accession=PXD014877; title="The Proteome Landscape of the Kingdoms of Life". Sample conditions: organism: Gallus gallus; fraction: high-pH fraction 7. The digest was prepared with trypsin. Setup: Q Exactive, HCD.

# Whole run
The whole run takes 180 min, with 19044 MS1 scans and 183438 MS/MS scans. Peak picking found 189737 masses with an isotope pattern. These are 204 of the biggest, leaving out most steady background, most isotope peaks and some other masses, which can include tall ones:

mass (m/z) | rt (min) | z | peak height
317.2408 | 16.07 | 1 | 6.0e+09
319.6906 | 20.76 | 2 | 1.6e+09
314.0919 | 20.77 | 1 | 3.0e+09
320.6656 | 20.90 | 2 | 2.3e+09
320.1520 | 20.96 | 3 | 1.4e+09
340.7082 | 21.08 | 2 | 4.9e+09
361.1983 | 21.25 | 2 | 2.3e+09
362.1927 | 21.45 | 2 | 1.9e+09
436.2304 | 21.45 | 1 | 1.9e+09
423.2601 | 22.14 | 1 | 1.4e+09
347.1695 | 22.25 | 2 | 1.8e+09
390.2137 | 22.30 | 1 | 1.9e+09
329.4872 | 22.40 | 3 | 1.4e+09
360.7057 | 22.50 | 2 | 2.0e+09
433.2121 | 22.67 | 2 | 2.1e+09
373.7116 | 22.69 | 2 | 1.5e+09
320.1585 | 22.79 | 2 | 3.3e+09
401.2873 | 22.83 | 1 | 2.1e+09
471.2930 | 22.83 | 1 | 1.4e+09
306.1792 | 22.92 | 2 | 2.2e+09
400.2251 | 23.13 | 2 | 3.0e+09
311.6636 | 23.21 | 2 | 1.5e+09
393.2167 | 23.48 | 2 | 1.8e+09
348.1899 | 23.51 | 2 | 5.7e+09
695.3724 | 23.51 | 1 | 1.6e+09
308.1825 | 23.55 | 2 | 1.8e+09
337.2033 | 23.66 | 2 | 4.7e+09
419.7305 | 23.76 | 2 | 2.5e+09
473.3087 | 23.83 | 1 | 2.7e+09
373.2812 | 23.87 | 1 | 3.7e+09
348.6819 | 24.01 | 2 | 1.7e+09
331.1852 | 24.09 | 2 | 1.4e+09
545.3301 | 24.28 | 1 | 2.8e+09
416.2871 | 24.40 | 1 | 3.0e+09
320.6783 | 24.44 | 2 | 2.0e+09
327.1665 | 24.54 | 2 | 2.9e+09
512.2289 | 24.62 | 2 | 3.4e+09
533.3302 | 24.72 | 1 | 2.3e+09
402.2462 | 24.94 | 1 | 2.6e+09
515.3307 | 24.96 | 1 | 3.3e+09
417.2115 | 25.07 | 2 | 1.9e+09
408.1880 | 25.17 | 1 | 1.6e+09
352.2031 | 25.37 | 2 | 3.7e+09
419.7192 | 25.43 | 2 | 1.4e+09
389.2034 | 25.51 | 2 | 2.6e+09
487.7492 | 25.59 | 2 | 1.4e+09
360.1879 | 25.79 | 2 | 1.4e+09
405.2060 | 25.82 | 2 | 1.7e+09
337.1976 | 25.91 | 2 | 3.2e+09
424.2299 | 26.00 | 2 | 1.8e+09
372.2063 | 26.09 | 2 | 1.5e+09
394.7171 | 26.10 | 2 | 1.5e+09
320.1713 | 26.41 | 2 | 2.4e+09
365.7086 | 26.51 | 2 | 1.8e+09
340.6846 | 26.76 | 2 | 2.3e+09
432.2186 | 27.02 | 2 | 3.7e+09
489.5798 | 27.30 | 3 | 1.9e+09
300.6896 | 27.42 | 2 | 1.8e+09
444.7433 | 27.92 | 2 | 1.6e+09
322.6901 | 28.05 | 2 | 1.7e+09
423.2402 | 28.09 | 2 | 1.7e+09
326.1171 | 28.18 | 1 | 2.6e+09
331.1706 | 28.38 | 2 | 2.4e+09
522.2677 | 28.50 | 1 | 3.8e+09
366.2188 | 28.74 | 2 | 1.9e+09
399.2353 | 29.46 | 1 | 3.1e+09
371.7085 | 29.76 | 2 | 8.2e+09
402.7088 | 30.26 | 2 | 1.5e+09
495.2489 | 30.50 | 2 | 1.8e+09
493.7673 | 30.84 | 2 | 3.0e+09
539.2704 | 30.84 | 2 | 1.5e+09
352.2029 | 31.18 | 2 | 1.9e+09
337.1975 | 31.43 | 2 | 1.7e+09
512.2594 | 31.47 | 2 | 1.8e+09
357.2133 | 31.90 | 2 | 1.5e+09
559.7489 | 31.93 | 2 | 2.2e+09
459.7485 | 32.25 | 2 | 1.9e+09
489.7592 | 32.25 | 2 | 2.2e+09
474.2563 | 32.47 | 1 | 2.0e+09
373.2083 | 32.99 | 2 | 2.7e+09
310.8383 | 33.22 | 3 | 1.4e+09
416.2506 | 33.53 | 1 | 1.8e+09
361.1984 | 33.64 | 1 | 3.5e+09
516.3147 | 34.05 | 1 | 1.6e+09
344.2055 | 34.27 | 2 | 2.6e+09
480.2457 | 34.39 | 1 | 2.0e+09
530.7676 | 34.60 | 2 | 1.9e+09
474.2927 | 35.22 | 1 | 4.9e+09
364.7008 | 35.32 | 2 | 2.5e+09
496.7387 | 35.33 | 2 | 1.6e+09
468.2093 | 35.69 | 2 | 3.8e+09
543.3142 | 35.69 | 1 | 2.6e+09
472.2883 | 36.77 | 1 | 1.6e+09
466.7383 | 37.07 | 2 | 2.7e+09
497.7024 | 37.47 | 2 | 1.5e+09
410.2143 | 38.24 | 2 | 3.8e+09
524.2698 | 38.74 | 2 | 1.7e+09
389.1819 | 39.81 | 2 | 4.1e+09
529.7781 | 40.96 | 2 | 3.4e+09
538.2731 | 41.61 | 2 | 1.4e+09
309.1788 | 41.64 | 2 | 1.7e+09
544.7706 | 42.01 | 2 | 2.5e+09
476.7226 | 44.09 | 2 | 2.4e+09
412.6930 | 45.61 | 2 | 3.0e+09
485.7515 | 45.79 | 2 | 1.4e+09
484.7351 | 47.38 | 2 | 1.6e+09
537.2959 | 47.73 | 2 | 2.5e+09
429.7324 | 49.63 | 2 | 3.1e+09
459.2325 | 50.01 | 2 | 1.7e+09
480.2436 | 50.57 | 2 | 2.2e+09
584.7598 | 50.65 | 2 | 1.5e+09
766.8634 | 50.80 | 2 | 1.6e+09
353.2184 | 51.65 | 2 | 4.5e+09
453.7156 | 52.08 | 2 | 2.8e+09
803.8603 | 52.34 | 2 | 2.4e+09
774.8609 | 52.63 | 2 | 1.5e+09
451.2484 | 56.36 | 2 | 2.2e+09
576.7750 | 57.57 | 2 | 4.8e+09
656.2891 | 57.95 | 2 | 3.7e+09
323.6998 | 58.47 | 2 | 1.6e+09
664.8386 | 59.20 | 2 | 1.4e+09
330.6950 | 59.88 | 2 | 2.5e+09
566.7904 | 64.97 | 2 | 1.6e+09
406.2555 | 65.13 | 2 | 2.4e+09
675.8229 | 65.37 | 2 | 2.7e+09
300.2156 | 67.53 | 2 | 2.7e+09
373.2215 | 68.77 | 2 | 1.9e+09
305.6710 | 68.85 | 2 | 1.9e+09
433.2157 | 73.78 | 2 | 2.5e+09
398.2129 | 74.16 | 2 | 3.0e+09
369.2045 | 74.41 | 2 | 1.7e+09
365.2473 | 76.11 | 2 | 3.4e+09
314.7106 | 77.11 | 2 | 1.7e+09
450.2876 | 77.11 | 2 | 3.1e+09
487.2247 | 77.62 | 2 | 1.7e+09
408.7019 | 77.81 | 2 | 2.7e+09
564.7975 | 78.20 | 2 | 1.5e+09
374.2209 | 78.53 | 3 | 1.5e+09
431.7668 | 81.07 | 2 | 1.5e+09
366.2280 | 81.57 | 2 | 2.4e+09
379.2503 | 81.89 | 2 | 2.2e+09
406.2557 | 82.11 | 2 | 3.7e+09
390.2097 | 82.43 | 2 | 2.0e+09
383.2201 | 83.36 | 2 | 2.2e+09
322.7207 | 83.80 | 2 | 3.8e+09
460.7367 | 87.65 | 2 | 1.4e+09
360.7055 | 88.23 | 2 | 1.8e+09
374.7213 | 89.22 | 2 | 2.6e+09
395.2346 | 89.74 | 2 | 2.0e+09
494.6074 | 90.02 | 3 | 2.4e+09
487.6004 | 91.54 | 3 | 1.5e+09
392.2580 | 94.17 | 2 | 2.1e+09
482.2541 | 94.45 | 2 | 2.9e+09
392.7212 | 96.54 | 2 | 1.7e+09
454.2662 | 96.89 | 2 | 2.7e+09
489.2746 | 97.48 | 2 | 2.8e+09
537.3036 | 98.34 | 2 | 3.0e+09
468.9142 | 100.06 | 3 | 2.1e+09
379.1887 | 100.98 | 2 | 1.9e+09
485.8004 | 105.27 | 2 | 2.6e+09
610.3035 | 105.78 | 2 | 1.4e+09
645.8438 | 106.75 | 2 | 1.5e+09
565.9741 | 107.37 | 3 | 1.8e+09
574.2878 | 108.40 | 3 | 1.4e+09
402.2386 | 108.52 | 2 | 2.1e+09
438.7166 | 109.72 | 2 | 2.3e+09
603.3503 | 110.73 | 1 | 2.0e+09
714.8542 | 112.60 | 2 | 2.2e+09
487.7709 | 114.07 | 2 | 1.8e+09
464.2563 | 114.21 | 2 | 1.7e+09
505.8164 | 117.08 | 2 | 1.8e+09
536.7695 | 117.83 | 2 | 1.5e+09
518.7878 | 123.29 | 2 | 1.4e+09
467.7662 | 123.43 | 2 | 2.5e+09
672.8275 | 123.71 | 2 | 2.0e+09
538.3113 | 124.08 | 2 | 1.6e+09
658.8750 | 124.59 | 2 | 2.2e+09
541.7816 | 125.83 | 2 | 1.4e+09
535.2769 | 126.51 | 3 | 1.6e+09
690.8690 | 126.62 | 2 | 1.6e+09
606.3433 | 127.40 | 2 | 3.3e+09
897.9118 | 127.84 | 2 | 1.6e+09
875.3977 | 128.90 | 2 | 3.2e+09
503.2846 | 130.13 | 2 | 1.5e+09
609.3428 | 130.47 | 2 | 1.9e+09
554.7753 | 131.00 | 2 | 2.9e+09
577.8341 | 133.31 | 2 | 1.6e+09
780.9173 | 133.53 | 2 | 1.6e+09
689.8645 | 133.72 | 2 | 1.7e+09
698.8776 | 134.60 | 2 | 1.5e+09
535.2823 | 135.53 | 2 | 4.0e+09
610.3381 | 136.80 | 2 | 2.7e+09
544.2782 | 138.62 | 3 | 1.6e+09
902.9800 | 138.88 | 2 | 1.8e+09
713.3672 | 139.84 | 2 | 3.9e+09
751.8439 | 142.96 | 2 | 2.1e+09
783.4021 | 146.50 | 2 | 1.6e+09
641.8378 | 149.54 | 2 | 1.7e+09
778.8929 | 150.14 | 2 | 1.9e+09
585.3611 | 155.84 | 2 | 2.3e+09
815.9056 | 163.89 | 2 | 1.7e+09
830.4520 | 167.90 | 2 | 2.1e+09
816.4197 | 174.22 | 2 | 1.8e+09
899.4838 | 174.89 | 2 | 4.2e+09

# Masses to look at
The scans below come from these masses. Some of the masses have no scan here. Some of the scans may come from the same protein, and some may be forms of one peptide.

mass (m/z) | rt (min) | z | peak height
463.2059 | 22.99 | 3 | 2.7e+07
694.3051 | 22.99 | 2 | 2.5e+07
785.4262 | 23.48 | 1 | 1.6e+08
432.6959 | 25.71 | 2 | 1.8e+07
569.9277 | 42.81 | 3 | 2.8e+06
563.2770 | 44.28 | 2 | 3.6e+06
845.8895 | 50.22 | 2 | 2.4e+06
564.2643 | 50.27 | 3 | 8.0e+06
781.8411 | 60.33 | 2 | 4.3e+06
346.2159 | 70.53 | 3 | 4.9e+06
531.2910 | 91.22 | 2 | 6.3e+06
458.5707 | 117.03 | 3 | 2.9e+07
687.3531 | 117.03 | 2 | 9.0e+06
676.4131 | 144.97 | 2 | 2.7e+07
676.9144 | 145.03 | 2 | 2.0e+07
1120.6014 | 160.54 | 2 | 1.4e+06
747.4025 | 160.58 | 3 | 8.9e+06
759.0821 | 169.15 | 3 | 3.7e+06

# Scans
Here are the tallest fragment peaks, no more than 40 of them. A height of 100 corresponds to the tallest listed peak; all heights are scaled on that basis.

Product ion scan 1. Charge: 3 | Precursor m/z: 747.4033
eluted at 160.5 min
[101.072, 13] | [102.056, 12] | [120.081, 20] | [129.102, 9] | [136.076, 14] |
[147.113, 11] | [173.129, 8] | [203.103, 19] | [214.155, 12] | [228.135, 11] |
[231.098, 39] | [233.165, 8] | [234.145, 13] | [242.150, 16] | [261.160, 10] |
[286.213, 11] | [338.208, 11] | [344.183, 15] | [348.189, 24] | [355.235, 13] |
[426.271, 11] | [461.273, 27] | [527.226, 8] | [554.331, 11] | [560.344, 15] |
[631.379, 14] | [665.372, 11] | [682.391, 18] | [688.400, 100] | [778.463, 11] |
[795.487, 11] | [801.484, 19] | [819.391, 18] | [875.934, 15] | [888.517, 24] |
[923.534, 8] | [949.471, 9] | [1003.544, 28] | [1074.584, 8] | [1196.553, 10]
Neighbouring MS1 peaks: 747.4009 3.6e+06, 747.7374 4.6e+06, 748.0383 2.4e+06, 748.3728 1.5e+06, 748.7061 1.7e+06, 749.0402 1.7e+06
Fragment assignments:
* 147.113 = y1
* 234.145 = y2
* 348.189 = y3
* 461.273 = y4
* 560.344 = y5
* 631.379 = y6
* 688.400 = y7
* 801.484 = y8
* 888.517 = y9
* 1003.544 = y10
* 1074.584 = y11
* 242.150 = b2
* 355.235 = b3
* 426.271 = b4
* 554.331 = b5
* 682.391 = b6
* 923.534 = b9
* 129.102 = y1-H2O
* 338.208 = b3-NH3
* 101.072 = a1
* 214.155 = a2
* 228.135 = int(LN)
* 102.056 = imm(E)
Interpretation: QLLAQQLGAENADSIGAVLNSK
Assignment confidence: 0.99

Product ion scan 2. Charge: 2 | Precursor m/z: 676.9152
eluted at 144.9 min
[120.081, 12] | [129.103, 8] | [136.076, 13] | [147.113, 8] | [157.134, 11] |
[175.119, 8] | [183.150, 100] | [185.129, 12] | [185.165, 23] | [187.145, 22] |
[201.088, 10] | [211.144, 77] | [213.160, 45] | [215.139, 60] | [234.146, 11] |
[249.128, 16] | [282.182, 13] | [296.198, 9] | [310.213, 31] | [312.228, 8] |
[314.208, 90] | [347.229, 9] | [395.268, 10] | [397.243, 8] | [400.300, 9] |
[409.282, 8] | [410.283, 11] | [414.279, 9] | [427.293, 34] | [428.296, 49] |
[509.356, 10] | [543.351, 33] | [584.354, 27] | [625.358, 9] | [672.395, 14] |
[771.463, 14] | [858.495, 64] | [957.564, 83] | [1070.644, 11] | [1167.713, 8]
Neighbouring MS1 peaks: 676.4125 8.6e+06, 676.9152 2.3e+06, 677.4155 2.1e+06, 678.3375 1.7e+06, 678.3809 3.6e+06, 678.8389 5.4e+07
Fragment assignments:
* 147.113 = y1
* 234.146 = y2
* 347.229 = y3
* 543.351 = y5
* 672.395 = y6
* 771.463 = y7
* 858.495 = y8
* 957.564 = y9
* 1070.644 = y10
* 584.354 = y11^2
* 185.129 = b2
* 282.182 = b3
* 395.268 = b4
* 129.103 = y1-H2O
* 157.134 = a2
* 310.213 = int(PIV)
* 397.243 = int(PIVS)
* 625.358 = int(PIVSVE)
Interpretation: LAPIVSVEPVLSK selected as M+1
Assignment confidence: 0.99

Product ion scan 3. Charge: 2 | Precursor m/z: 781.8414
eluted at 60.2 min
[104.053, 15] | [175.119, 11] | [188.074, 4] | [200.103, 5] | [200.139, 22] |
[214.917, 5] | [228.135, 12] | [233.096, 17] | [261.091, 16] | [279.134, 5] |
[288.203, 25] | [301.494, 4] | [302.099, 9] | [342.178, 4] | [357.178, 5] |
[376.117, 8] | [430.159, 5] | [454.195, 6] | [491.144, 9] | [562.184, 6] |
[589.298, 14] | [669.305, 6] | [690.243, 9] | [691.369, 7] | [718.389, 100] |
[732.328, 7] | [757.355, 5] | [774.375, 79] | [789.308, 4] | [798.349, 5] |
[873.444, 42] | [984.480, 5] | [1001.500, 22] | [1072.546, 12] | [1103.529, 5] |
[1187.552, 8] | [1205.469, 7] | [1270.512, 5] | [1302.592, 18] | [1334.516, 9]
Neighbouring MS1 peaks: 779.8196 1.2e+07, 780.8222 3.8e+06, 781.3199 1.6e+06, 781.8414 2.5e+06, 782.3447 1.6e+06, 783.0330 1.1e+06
Fragment assignments:
* 175.119 = y1
* 288.203 = y2
* 589.298 = y5
* 774.375 = y7
* 873.444 = y8
* 1001.500 = y9
* 1072.546 = y10
* 1302.592 = y12
* 261.091 = b2
* 376.117 = b3
* 491.144 = b4
* 562.184 = b5
* 690.243 = b6
* 789.308 = b7
* 757.355 = y7-NH3
* 984.480 = y9-NH3
* 233.096 = a2
* 200.103 = int(AQ)
* 200.139 = int(QV-CO)
* 228.135 = int(QV)
* 302.099 = int(DDA)
* 342.178 = int(VGQG)
* 430.159 = int(DDAQ)
* 104.053 = imm(M)
Interpretation: MEDDAQVGQGEDLR
Assignment confidence: 0.99

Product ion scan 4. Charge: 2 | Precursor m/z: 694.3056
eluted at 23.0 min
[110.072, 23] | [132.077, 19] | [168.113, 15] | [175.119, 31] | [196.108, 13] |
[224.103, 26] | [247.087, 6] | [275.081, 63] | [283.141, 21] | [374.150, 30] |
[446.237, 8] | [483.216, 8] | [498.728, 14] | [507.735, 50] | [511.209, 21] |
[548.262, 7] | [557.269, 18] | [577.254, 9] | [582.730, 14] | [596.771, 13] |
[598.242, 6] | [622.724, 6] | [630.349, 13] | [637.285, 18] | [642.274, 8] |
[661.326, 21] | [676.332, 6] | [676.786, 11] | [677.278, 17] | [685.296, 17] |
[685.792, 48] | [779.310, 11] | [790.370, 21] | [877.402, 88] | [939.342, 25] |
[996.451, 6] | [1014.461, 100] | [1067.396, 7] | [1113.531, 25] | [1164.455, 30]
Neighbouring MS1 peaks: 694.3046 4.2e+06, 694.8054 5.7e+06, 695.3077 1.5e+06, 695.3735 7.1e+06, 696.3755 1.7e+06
Fragment assignments:
* 175.119 = y1
* 446.237 = y4
* 661.326 = y6
* 790.370 = y7
* 877.402 = y8
* 1014.461 = y9
* 507.735 = y9^2
* 1113.531 = y10
* 557.269 = y10^2
* 637.285 = y11^2
* 275.081 = b2
* 374.150 = b3
* 511.209 = b4
* 598.242 = b5
* 996.451 = y9-H2O
* 498.728 = y9-H2O^2
* 548.262 = y10-H2O^2
* 247.087 = a2
* 483.216 = a4
* 685.296 = p-H2O^2
* 685.792 = p-NH3^2
* 110.072 = imm(H)
Interpretation: NC(+57.02)VHSESQGVDR
Assignment confidence: 0.99

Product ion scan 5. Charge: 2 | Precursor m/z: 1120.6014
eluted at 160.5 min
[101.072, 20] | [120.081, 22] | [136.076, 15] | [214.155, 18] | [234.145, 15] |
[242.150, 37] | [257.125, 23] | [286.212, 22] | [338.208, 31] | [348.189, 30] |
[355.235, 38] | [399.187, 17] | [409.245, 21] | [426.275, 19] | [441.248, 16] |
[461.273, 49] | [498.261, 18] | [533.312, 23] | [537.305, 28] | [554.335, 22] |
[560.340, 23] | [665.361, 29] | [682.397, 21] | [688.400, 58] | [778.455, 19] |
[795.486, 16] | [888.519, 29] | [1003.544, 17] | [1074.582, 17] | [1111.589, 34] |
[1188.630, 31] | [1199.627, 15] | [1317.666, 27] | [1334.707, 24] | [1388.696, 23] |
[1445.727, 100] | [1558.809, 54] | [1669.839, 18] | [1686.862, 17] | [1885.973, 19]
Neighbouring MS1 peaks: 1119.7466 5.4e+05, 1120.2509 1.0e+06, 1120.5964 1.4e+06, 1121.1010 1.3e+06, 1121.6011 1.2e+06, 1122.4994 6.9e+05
The same neutral mass as scan 1, at another charge and at about the same time. The peaks in common include that scan's y2, y3, y4, y5, y7, y9, y10 and y11.
Fragment assignments:
* 234.145 = y2
* 348.189 = y3
* 461.273 = y4
* 560.340 = y5
* 688.400 = y7
* 888.519 = y9
* 1003.544 = y10
* 1074.582 = y11
* 1188.630 = y12
* 1317.666 = y13
* 1388.696 = y14
* 1445.727 = y15
* 1558.809 = y16
* 1686.862 = y17
* 1885.973 = y19
* 242.150 = b2
* 355.235 = b3
* 426.275 = b4
* 554.335 = b5
* 682.397 = b6
* 795.486 = b7
* 1669.839 = y17-NH3
* 338.208 = b3-NH3
* 409.245 = b4-NH3
* 537.305 = b5-NH3
* 665.361 = b6-NH3
* 778.455 = b7-NH3
* 101.072 = a1
* 214.155 = a2
* 1111.589 = p-H2O^2
* 257.125 = int(QQ)
* 441.248 = int(LAQQ)
Interpretation: QLLAQQLGAENADSIGAVLNSK
Assignment confidence: 0.99

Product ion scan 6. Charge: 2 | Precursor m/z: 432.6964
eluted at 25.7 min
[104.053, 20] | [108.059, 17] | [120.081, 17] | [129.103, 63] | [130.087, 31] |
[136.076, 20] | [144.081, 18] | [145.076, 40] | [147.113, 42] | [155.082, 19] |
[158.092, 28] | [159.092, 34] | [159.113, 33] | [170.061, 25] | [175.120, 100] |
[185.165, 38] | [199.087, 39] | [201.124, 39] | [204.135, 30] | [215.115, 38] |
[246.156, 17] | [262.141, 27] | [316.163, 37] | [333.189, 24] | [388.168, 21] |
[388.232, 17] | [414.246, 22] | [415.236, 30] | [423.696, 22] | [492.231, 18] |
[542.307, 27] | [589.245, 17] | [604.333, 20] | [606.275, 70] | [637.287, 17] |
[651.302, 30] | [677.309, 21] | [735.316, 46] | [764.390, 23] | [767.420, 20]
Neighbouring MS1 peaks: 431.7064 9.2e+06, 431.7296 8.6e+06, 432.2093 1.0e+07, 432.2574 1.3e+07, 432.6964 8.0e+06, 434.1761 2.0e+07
Fragment assignments: no assignments
Interpretation: not identified

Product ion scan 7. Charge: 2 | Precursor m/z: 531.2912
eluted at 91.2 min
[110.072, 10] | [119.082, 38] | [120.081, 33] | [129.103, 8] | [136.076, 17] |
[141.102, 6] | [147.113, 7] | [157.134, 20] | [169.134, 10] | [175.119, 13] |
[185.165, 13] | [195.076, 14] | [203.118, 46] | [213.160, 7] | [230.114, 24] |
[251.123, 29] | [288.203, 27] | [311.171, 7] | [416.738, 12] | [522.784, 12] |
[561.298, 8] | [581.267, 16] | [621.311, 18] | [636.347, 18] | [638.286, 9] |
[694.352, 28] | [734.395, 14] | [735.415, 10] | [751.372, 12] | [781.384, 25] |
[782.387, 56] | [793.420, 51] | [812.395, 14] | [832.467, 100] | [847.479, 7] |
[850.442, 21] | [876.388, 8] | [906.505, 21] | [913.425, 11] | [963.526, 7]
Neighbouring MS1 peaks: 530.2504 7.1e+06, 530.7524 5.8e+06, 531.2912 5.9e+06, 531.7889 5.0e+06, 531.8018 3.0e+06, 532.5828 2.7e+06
Fragment assignments:
* 175.119 = y1
* 636.347 = y5
* 735.415 = y6
* 832.467 = y7
* 416.738 = y7^2
* 230.114 = b2
* 311.171 = int(PVN)
* 120.081 = imm(F)
Interpretation: TQPVNFLSR
Assignment confidence: 0.98

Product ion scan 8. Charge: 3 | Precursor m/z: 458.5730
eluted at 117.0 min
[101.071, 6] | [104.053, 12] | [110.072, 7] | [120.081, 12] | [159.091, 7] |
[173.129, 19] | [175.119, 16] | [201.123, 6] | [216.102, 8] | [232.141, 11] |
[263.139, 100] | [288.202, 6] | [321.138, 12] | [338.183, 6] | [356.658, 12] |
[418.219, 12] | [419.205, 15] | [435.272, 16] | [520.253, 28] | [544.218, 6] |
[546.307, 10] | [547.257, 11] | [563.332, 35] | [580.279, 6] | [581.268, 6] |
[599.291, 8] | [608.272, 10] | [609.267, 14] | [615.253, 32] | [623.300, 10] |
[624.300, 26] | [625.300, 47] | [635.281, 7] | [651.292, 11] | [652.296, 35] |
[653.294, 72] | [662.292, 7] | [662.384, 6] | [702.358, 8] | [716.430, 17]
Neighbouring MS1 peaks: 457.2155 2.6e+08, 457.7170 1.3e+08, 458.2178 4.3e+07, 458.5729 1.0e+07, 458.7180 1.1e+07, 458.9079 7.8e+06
Fragment assignments:
* 175.119 = y1
* 288.202 = y2
* 435.272 = y3
* 563.332 = y4
* 615.253 = b6
* 356.658 = b7^2
* 546.307 = y4-NH3
* 101.071 = imm(Q)
* 110.072 = imm(H)
* 120.081 = imm(F)
Interpretation: GGHFDTPVQFLR
Assignment confidence: 0.60
Alternative assignments: SGHFDAPVQFLR 0.30

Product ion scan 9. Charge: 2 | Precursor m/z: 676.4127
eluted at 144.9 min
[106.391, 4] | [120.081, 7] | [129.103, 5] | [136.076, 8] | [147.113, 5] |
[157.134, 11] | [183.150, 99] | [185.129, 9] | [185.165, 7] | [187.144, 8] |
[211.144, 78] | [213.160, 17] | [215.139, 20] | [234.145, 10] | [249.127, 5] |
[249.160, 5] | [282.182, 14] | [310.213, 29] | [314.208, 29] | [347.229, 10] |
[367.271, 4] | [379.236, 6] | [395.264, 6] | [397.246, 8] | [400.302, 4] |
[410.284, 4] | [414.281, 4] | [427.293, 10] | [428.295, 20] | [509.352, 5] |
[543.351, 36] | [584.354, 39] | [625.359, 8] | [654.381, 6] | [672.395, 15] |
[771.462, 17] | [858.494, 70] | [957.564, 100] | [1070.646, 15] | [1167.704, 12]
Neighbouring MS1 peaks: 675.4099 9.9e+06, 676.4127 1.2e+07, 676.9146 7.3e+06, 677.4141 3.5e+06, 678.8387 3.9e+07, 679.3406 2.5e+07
Fragment assignments:
* 147.113 = y1
* 234.145 = y2
* 347.229 = y3
* 543.351 = y5
* 672.395 = y6
* 771.462 = y7
* 858.494 = y8
* 957.564 = y9
* 1070.646 = y10
* 1167.704 = y11
* 584.354 = y11^2
* 185.129 = b2
* 282.182 = b3
* 395.264 = b4
* 129.103 = y1-H2O
* 654.381 = y6-H2O
* 157.134 = a2
* 367.271 = a4
* 183.150 = int(PI-CO)
* 185.165 = int(IV-CO)
* 211.144 = int(PI)
* 213.160 = int(IV)
* 310.213 = int(PIV)
* 397.246 = int(PIVS)
* 625.359 = int(PIVSVE)
Interpretation: LAPIVSVEPVLSK
Assignment confidence: 0.99

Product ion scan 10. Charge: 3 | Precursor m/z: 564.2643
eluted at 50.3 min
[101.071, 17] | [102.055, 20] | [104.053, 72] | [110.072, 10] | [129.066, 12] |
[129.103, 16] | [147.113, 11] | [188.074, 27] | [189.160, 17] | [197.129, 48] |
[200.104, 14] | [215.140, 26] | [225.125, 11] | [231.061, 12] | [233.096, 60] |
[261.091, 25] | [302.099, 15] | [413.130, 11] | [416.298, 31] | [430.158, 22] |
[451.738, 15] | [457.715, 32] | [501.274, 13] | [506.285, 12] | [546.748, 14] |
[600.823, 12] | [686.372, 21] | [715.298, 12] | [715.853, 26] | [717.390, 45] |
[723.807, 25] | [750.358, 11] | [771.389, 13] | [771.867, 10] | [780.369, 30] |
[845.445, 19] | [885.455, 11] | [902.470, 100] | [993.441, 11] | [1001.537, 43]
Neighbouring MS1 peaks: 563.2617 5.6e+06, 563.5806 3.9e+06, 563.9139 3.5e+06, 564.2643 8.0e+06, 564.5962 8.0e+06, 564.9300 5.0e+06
Relative to scan 3, the neutral mass is about 128.10 Da heavier. The peaks in common include that scan's b2. Moved by the same mass: scan 3's y2 to 416.298 (y3 here), y5 to 717.390 (y6 here), y7 to 902.470 (y8 here), y8 to 1001.537 (y9 here).
Fragment assignments:
* 147.113 = y1
* 416.298 = y3
* 717.390 = y6
* 845.445 = y7
* 902.470 = y8
* 451.738 = y8^2
* 1001.537 = y9
* 501.274 = y9^2
* 600.823 = y11^2
* 715.853 = y13^2
* 780.369 = y14^2
* 261.091 = b2
* 129.103 = y1-H2O
* 233.096 = a2
* 200.104 = int(AQ)
* 231.061 = int(DD)
* 302.099 = int(DDA)
* 430.158 = int(DDAQ)
* 101.071 = imm(Q)
* 102.055 = imm(E)
* 104.053 = imm(M)
Interpretation: MEDDAQVGQGEDLRK
Assignment confidence: 0.99

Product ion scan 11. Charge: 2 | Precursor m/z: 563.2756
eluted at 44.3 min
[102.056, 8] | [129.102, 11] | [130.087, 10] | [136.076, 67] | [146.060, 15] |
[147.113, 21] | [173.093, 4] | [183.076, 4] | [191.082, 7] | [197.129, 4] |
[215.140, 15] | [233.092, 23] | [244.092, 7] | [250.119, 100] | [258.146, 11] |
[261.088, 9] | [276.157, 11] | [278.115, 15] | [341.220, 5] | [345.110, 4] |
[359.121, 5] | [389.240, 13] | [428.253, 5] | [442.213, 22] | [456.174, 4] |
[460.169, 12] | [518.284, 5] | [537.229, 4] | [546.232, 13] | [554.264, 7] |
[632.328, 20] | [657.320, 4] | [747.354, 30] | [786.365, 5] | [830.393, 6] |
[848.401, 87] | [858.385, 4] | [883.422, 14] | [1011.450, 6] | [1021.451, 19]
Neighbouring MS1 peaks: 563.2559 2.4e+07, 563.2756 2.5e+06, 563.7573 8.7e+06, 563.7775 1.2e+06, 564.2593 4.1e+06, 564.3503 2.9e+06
Fragment assignments:
* 147.113 = y1
* 341.220 = y3
* 428.253 = y4
* 657.320 = y6
* 786.365 = y7
* 883.422 = y8
* 442.213 = y8^2
* 129.102 = y1-H2O
* 130.087 = y1-NH3
* 102.056 = a1
* 215.140 = a2
* 554.264 = p-H2O^2
Interpretation: ELPENDSPPK
Assignment confidence: 0.95

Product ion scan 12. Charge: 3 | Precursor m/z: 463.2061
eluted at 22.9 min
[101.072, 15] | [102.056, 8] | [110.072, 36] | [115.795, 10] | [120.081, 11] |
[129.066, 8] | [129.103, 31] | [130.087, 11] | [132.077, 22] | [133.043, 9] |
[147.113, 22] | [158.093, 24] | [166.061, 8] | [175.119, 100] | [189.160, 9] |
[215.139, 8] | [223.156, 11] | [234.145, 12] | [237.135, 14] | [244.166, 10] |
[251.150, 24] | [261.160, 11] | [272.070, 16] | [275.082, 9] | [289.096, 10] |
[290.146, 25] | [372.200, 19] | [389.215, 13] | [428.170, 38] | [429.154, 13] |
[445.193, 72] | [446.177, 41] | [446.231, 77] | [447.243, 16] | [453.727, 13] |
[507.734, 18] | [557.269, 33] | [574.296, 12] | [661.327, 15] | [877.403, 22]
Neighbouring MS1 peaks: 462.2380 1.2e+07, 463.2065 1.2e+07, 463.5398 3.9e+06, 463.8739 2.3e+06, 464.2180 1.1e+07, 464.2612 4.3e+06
The same neutral mass as scan 4, in a different charge state and at about the same time. The peaks in common include scan 4's b2, y1, y6, y8, y9^2 and y10^2.
Fragment assignments:
* 175.119 = y1
* 290.146 = y2
* 389.215 = y3
* 574.296 = y5
* 661.327 = y6
* 877.403 = y8
* 507.734 = y9^2
* 557.269 = y10^2
* 275.082 = b2
* 158.093 = y1-NH3
* 237.135 = int(VH)
* 101.072 = imm(Q)
* 102.056 = imm(E)
* 110.072 = imm(H)
* 133.043 = imm(C(cam))
Interpretation: NC(+57.02)VHSESQGVDR
Assignment confidence: 0.99

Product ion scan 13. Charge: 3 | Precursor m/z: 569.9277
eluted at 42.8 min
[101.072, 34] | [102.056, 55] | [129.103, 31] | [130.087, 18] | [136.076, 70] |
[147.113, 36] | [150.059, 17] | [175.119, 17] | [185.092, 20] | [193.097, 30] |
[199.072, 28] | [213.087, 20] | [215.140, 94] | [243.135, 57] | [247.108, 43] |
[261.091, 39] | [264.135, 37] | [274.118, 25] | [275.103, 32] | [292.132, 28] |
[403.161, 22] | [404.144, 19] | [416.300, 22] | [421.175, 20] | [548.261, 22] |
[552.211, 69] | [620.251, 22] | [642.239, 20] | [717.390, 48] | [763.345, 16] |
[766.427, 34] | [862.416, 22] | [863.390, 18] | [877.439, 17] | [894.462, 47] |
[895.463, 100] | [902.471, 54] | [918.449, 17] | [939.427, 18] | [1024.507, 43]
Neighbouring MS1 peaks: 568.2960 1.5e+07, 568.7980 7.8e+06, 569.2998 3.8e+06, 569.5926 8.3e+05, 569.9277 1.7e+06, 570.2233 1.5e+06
Fragment assignments:
* 147.113 = y1
* 416.300 = y3
* 717.390 = y6
* 902.471 = y8
* 129.103 = y1-H2O
* 130.087 = y1-NH3
* 213.087 = b2-CH4SO
* 642.239 = b6-CH4SO
* 548.261 = p-CH4SO^3
* 101.072 = imm(Q)
* 102.056 = imm(E)
Interpretation: M(+15.99)EDDAQVGQGEDLRK selected as M+1
Assignment confidence: 0.80

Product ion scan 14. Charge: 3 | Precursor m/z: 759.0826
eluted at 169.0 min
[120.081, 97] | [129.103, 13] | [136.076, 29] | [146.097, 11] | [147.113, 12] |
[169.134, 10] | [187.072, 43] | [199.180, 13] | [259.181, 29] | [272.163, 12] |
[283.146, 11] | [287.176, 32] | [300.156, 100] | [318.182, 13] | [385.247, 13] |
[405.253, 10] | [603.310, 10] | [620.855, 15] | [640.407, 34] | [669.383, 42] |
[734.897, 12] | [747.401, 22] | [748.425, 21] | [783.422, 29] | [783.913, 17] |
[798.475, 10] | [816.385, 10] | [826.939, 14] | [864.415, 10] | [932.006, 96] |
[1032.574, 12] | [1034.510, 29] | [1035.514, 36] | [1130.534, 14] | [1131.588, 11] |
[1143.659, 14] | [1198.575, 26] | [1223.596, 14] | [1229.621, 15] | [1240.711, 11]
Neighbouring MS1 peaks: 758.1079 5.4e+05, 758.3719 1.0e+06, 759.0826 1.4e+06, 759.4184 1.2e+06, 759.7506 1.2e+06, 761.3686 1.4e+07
Fragment assignments:
* 147.113 = y1
* 640.407 = y6
* 798.475 = y8
* 1032.574 = y10
* 734.897 = y14^2
* 783.422 = y15^2
* 826.939 = y16^2
* 932.006 = y18^2
* 187.072 = b2
* 300.156 = b3
* 129.103 = y1-H2O
* 272.163 = a3
* 120.081 = imm(F)
Interpretation: GELIPISPHAEVSFGTPPSVLK
Assignment confidence: 0.90

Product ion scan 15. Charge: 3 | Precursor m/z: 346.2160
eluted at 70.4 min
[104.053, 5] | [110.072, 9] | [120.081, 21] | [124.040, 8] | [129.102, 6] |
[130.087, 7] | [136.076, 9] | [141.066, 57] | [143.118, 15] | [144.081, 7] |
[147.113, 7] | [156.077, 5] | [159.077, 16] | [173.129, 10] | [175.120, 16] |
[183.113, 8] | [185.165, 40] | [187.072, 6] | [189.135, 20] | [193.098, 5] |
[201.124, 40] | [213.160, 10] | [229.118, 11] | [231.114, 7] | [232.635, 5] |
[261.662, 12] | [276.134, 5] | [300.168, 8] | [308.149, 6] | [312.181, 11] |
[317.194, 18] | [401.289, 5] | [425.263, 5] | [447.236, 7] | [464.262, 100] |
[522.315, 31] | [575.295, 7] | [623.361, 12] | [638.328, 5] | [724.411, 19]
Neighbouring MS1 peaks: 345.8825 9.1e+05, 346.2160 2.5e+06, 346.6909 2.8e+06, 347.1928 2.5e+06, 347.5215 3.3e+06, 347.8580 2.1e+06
Fragment assignments:
* 175.120 = y1
* 312.181 = y2
* 425.263 = y3
* 522.315 = y4
* 261.662 = y4^2
* 623.361 = y5
* 724.411 = y6
* 213.160 = b2
* 185.165 = a2
* 110.072 = imm(H)
Interpretation: VIVTTPLHR selected as M+1
Assignment confidence: 0.99

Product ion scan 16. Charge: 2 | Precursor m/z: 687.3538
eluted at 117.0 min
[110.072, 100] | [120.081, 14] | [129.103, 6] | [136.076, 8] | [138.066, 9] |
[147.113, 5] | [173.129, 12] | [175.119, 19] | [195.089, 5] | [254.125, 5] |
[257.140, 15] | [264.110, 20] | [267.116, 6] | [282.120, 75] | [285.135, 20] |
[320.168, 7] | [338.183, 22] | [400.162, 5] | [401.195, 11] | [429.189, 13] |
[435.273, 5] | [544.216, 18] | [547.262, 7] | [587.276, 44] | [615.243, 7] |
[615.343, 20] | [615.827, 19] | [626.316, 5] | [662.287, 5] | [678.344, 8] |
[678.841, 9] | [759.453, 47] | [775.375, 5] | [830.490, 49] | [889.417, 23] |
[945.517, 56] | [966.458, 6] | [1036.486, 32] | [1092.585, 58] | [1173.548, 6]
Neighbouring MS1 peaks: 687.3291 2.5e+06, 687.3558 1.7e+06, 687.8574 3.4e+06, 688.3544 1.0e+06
Fragment assignments:
* 175.119 = y1
* 435.273 = y3
* 759.453 = y6
* 830.490 = y7
* 945.517 = y8
* 1092.585 = y9
* 282.120 = b3
* 429.189 = b4
* 544.216 = b5
* 264.110 = b3-H2O
* 254.125 = a3
* 401.195 = a4
* 678.344 = p-H2O^2
* 678.841 = p-NH3^2
* 195.089 = int(GH)
* 257.140 = int(HF-CO)
* 285.135 = int(HF)
* 400.162 = int(HFD)
* 110.072 = imm(H)
* 120.081 = imm(F)
Interpretation: SGHFDAPVQFLR
Assignment confidence: 0.99

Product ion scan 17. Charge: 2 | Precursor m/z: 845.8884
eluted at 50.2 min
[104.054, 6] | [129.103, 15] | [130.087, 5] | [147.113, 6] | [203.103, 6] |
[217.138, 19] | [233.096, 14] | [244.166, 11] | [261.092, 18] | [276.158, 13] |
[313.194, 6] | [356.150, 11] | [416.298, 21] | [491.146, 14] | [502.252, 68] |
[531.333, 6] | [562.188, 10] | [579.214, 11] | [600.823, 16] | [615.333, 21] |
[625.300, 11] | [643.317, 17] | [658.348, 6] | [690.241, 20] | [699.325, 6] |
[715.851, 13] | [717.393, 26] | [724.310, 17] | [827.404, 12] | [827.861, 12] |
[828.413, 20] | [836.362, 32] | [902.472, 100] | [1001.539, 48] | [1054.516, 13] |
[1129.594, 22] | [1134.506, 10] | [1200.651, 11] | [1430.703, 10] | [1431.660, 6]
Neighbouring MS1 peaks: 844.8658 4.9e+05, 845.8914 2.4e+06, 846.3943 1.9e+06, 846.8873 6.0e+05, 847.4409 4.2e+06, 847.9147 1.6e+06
Same neutral mass as scan 10, at another charge and at about the same time. Recurring here: that scan's b2, y1, y3, y6, y8, y9, y11^2 and y13^2.
Fragment assignments:
* 147.113 = y1
* 416.298 = y3
* 531.333 = y4
* 717.393 = y6
* 902.472 = y8
* 1001.539 = y9
* 1129.594 = y10
* 1200.651 = y11
* 600.823 = y11^2
* 658.348 = y12^2
* 1430.703 = y13
* 715.851 = y13^2
* 261.092 = b2
* 491.146 = b4
* 562.188 = b5
* 690.241 = b6
* 129.103 = y1-H2O
* 130.087 = y1-NH3
* 828.413 = y7-NH3
* 233.096 = a2
* 104.054 = imm(M)
Interpretation: MEDDAQVGQGEDLRK
Assignment confidence: 0.99

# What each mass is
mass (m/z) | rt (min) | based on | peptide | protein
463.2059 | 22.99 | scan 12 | NC(+57.02)VHSESQGVDR | AKAP1
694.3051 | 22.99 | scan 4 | NC(+57.02)VHSESQGVDR | AKAP1
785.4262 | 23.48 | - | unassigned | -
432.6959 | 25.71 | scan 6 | unassigned | -
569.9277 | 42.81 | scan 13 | M(+15.99)EDDAQVGQGEDLRK selected as M+1 (uncertain) | HECA, if the peptide is right
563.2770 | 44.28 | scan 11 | ELPENDSPPK | AKAP1
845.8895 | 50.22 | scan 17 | MEDDAQVGQGEDLRK | HECA
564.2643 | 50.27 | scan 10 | MEDDAQVGQGEDLRK | HECA
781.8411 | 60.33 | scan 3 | MEDDAQVGQGEDLR | HECA
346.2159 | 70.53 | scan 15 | VIVTTPLHR selected as M+1 | MYBL2
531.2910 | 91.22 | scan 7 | TQPVNFLSR | MYBL2
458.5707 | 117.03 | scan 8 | GGHFDTPVQFLR (uncertain) | -
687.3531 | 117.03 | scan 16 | SGHFDAPVQFLR | HECA
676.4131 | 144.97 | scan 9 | LAPIVSVEPVLSK | GFRA1
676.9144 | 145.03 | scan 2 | LAPIVSVEPVLSK selected as M+1 | GFRA1
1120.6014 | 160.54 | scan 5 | QLLAQQLGAENADSIGAVLNSK | METTL14
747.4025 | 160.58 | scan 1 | QLLAQQLGAENADSIGAVLNSK | METTL14
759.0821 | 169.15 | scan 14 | GELIPISPHAEVSFGTPPSVLK | MYBL2

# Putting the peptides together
- Scans 3, 10, 16 and 17: 3 peptides of Hdc homolog, cell cycle regulator (HECA, A0A8V0XR14). These scans cover residues 271-282 and 305-319 of its 480 residues. Scan 13 may belong here too.
- Scans 4, 11 and 12: 2 peptides of A-kinase anchoring protein 1 (AKAP1, A0A8V1AP17). These scans cover residues 50-59 and 429-440 of its 883 residues.
- Scans 7, 14 and 15: 3 peptides of Myb-related protein B (MYBL2, Q03237). These scans cover residues 371-392, 466-474 and 594-602 of its 686 residues.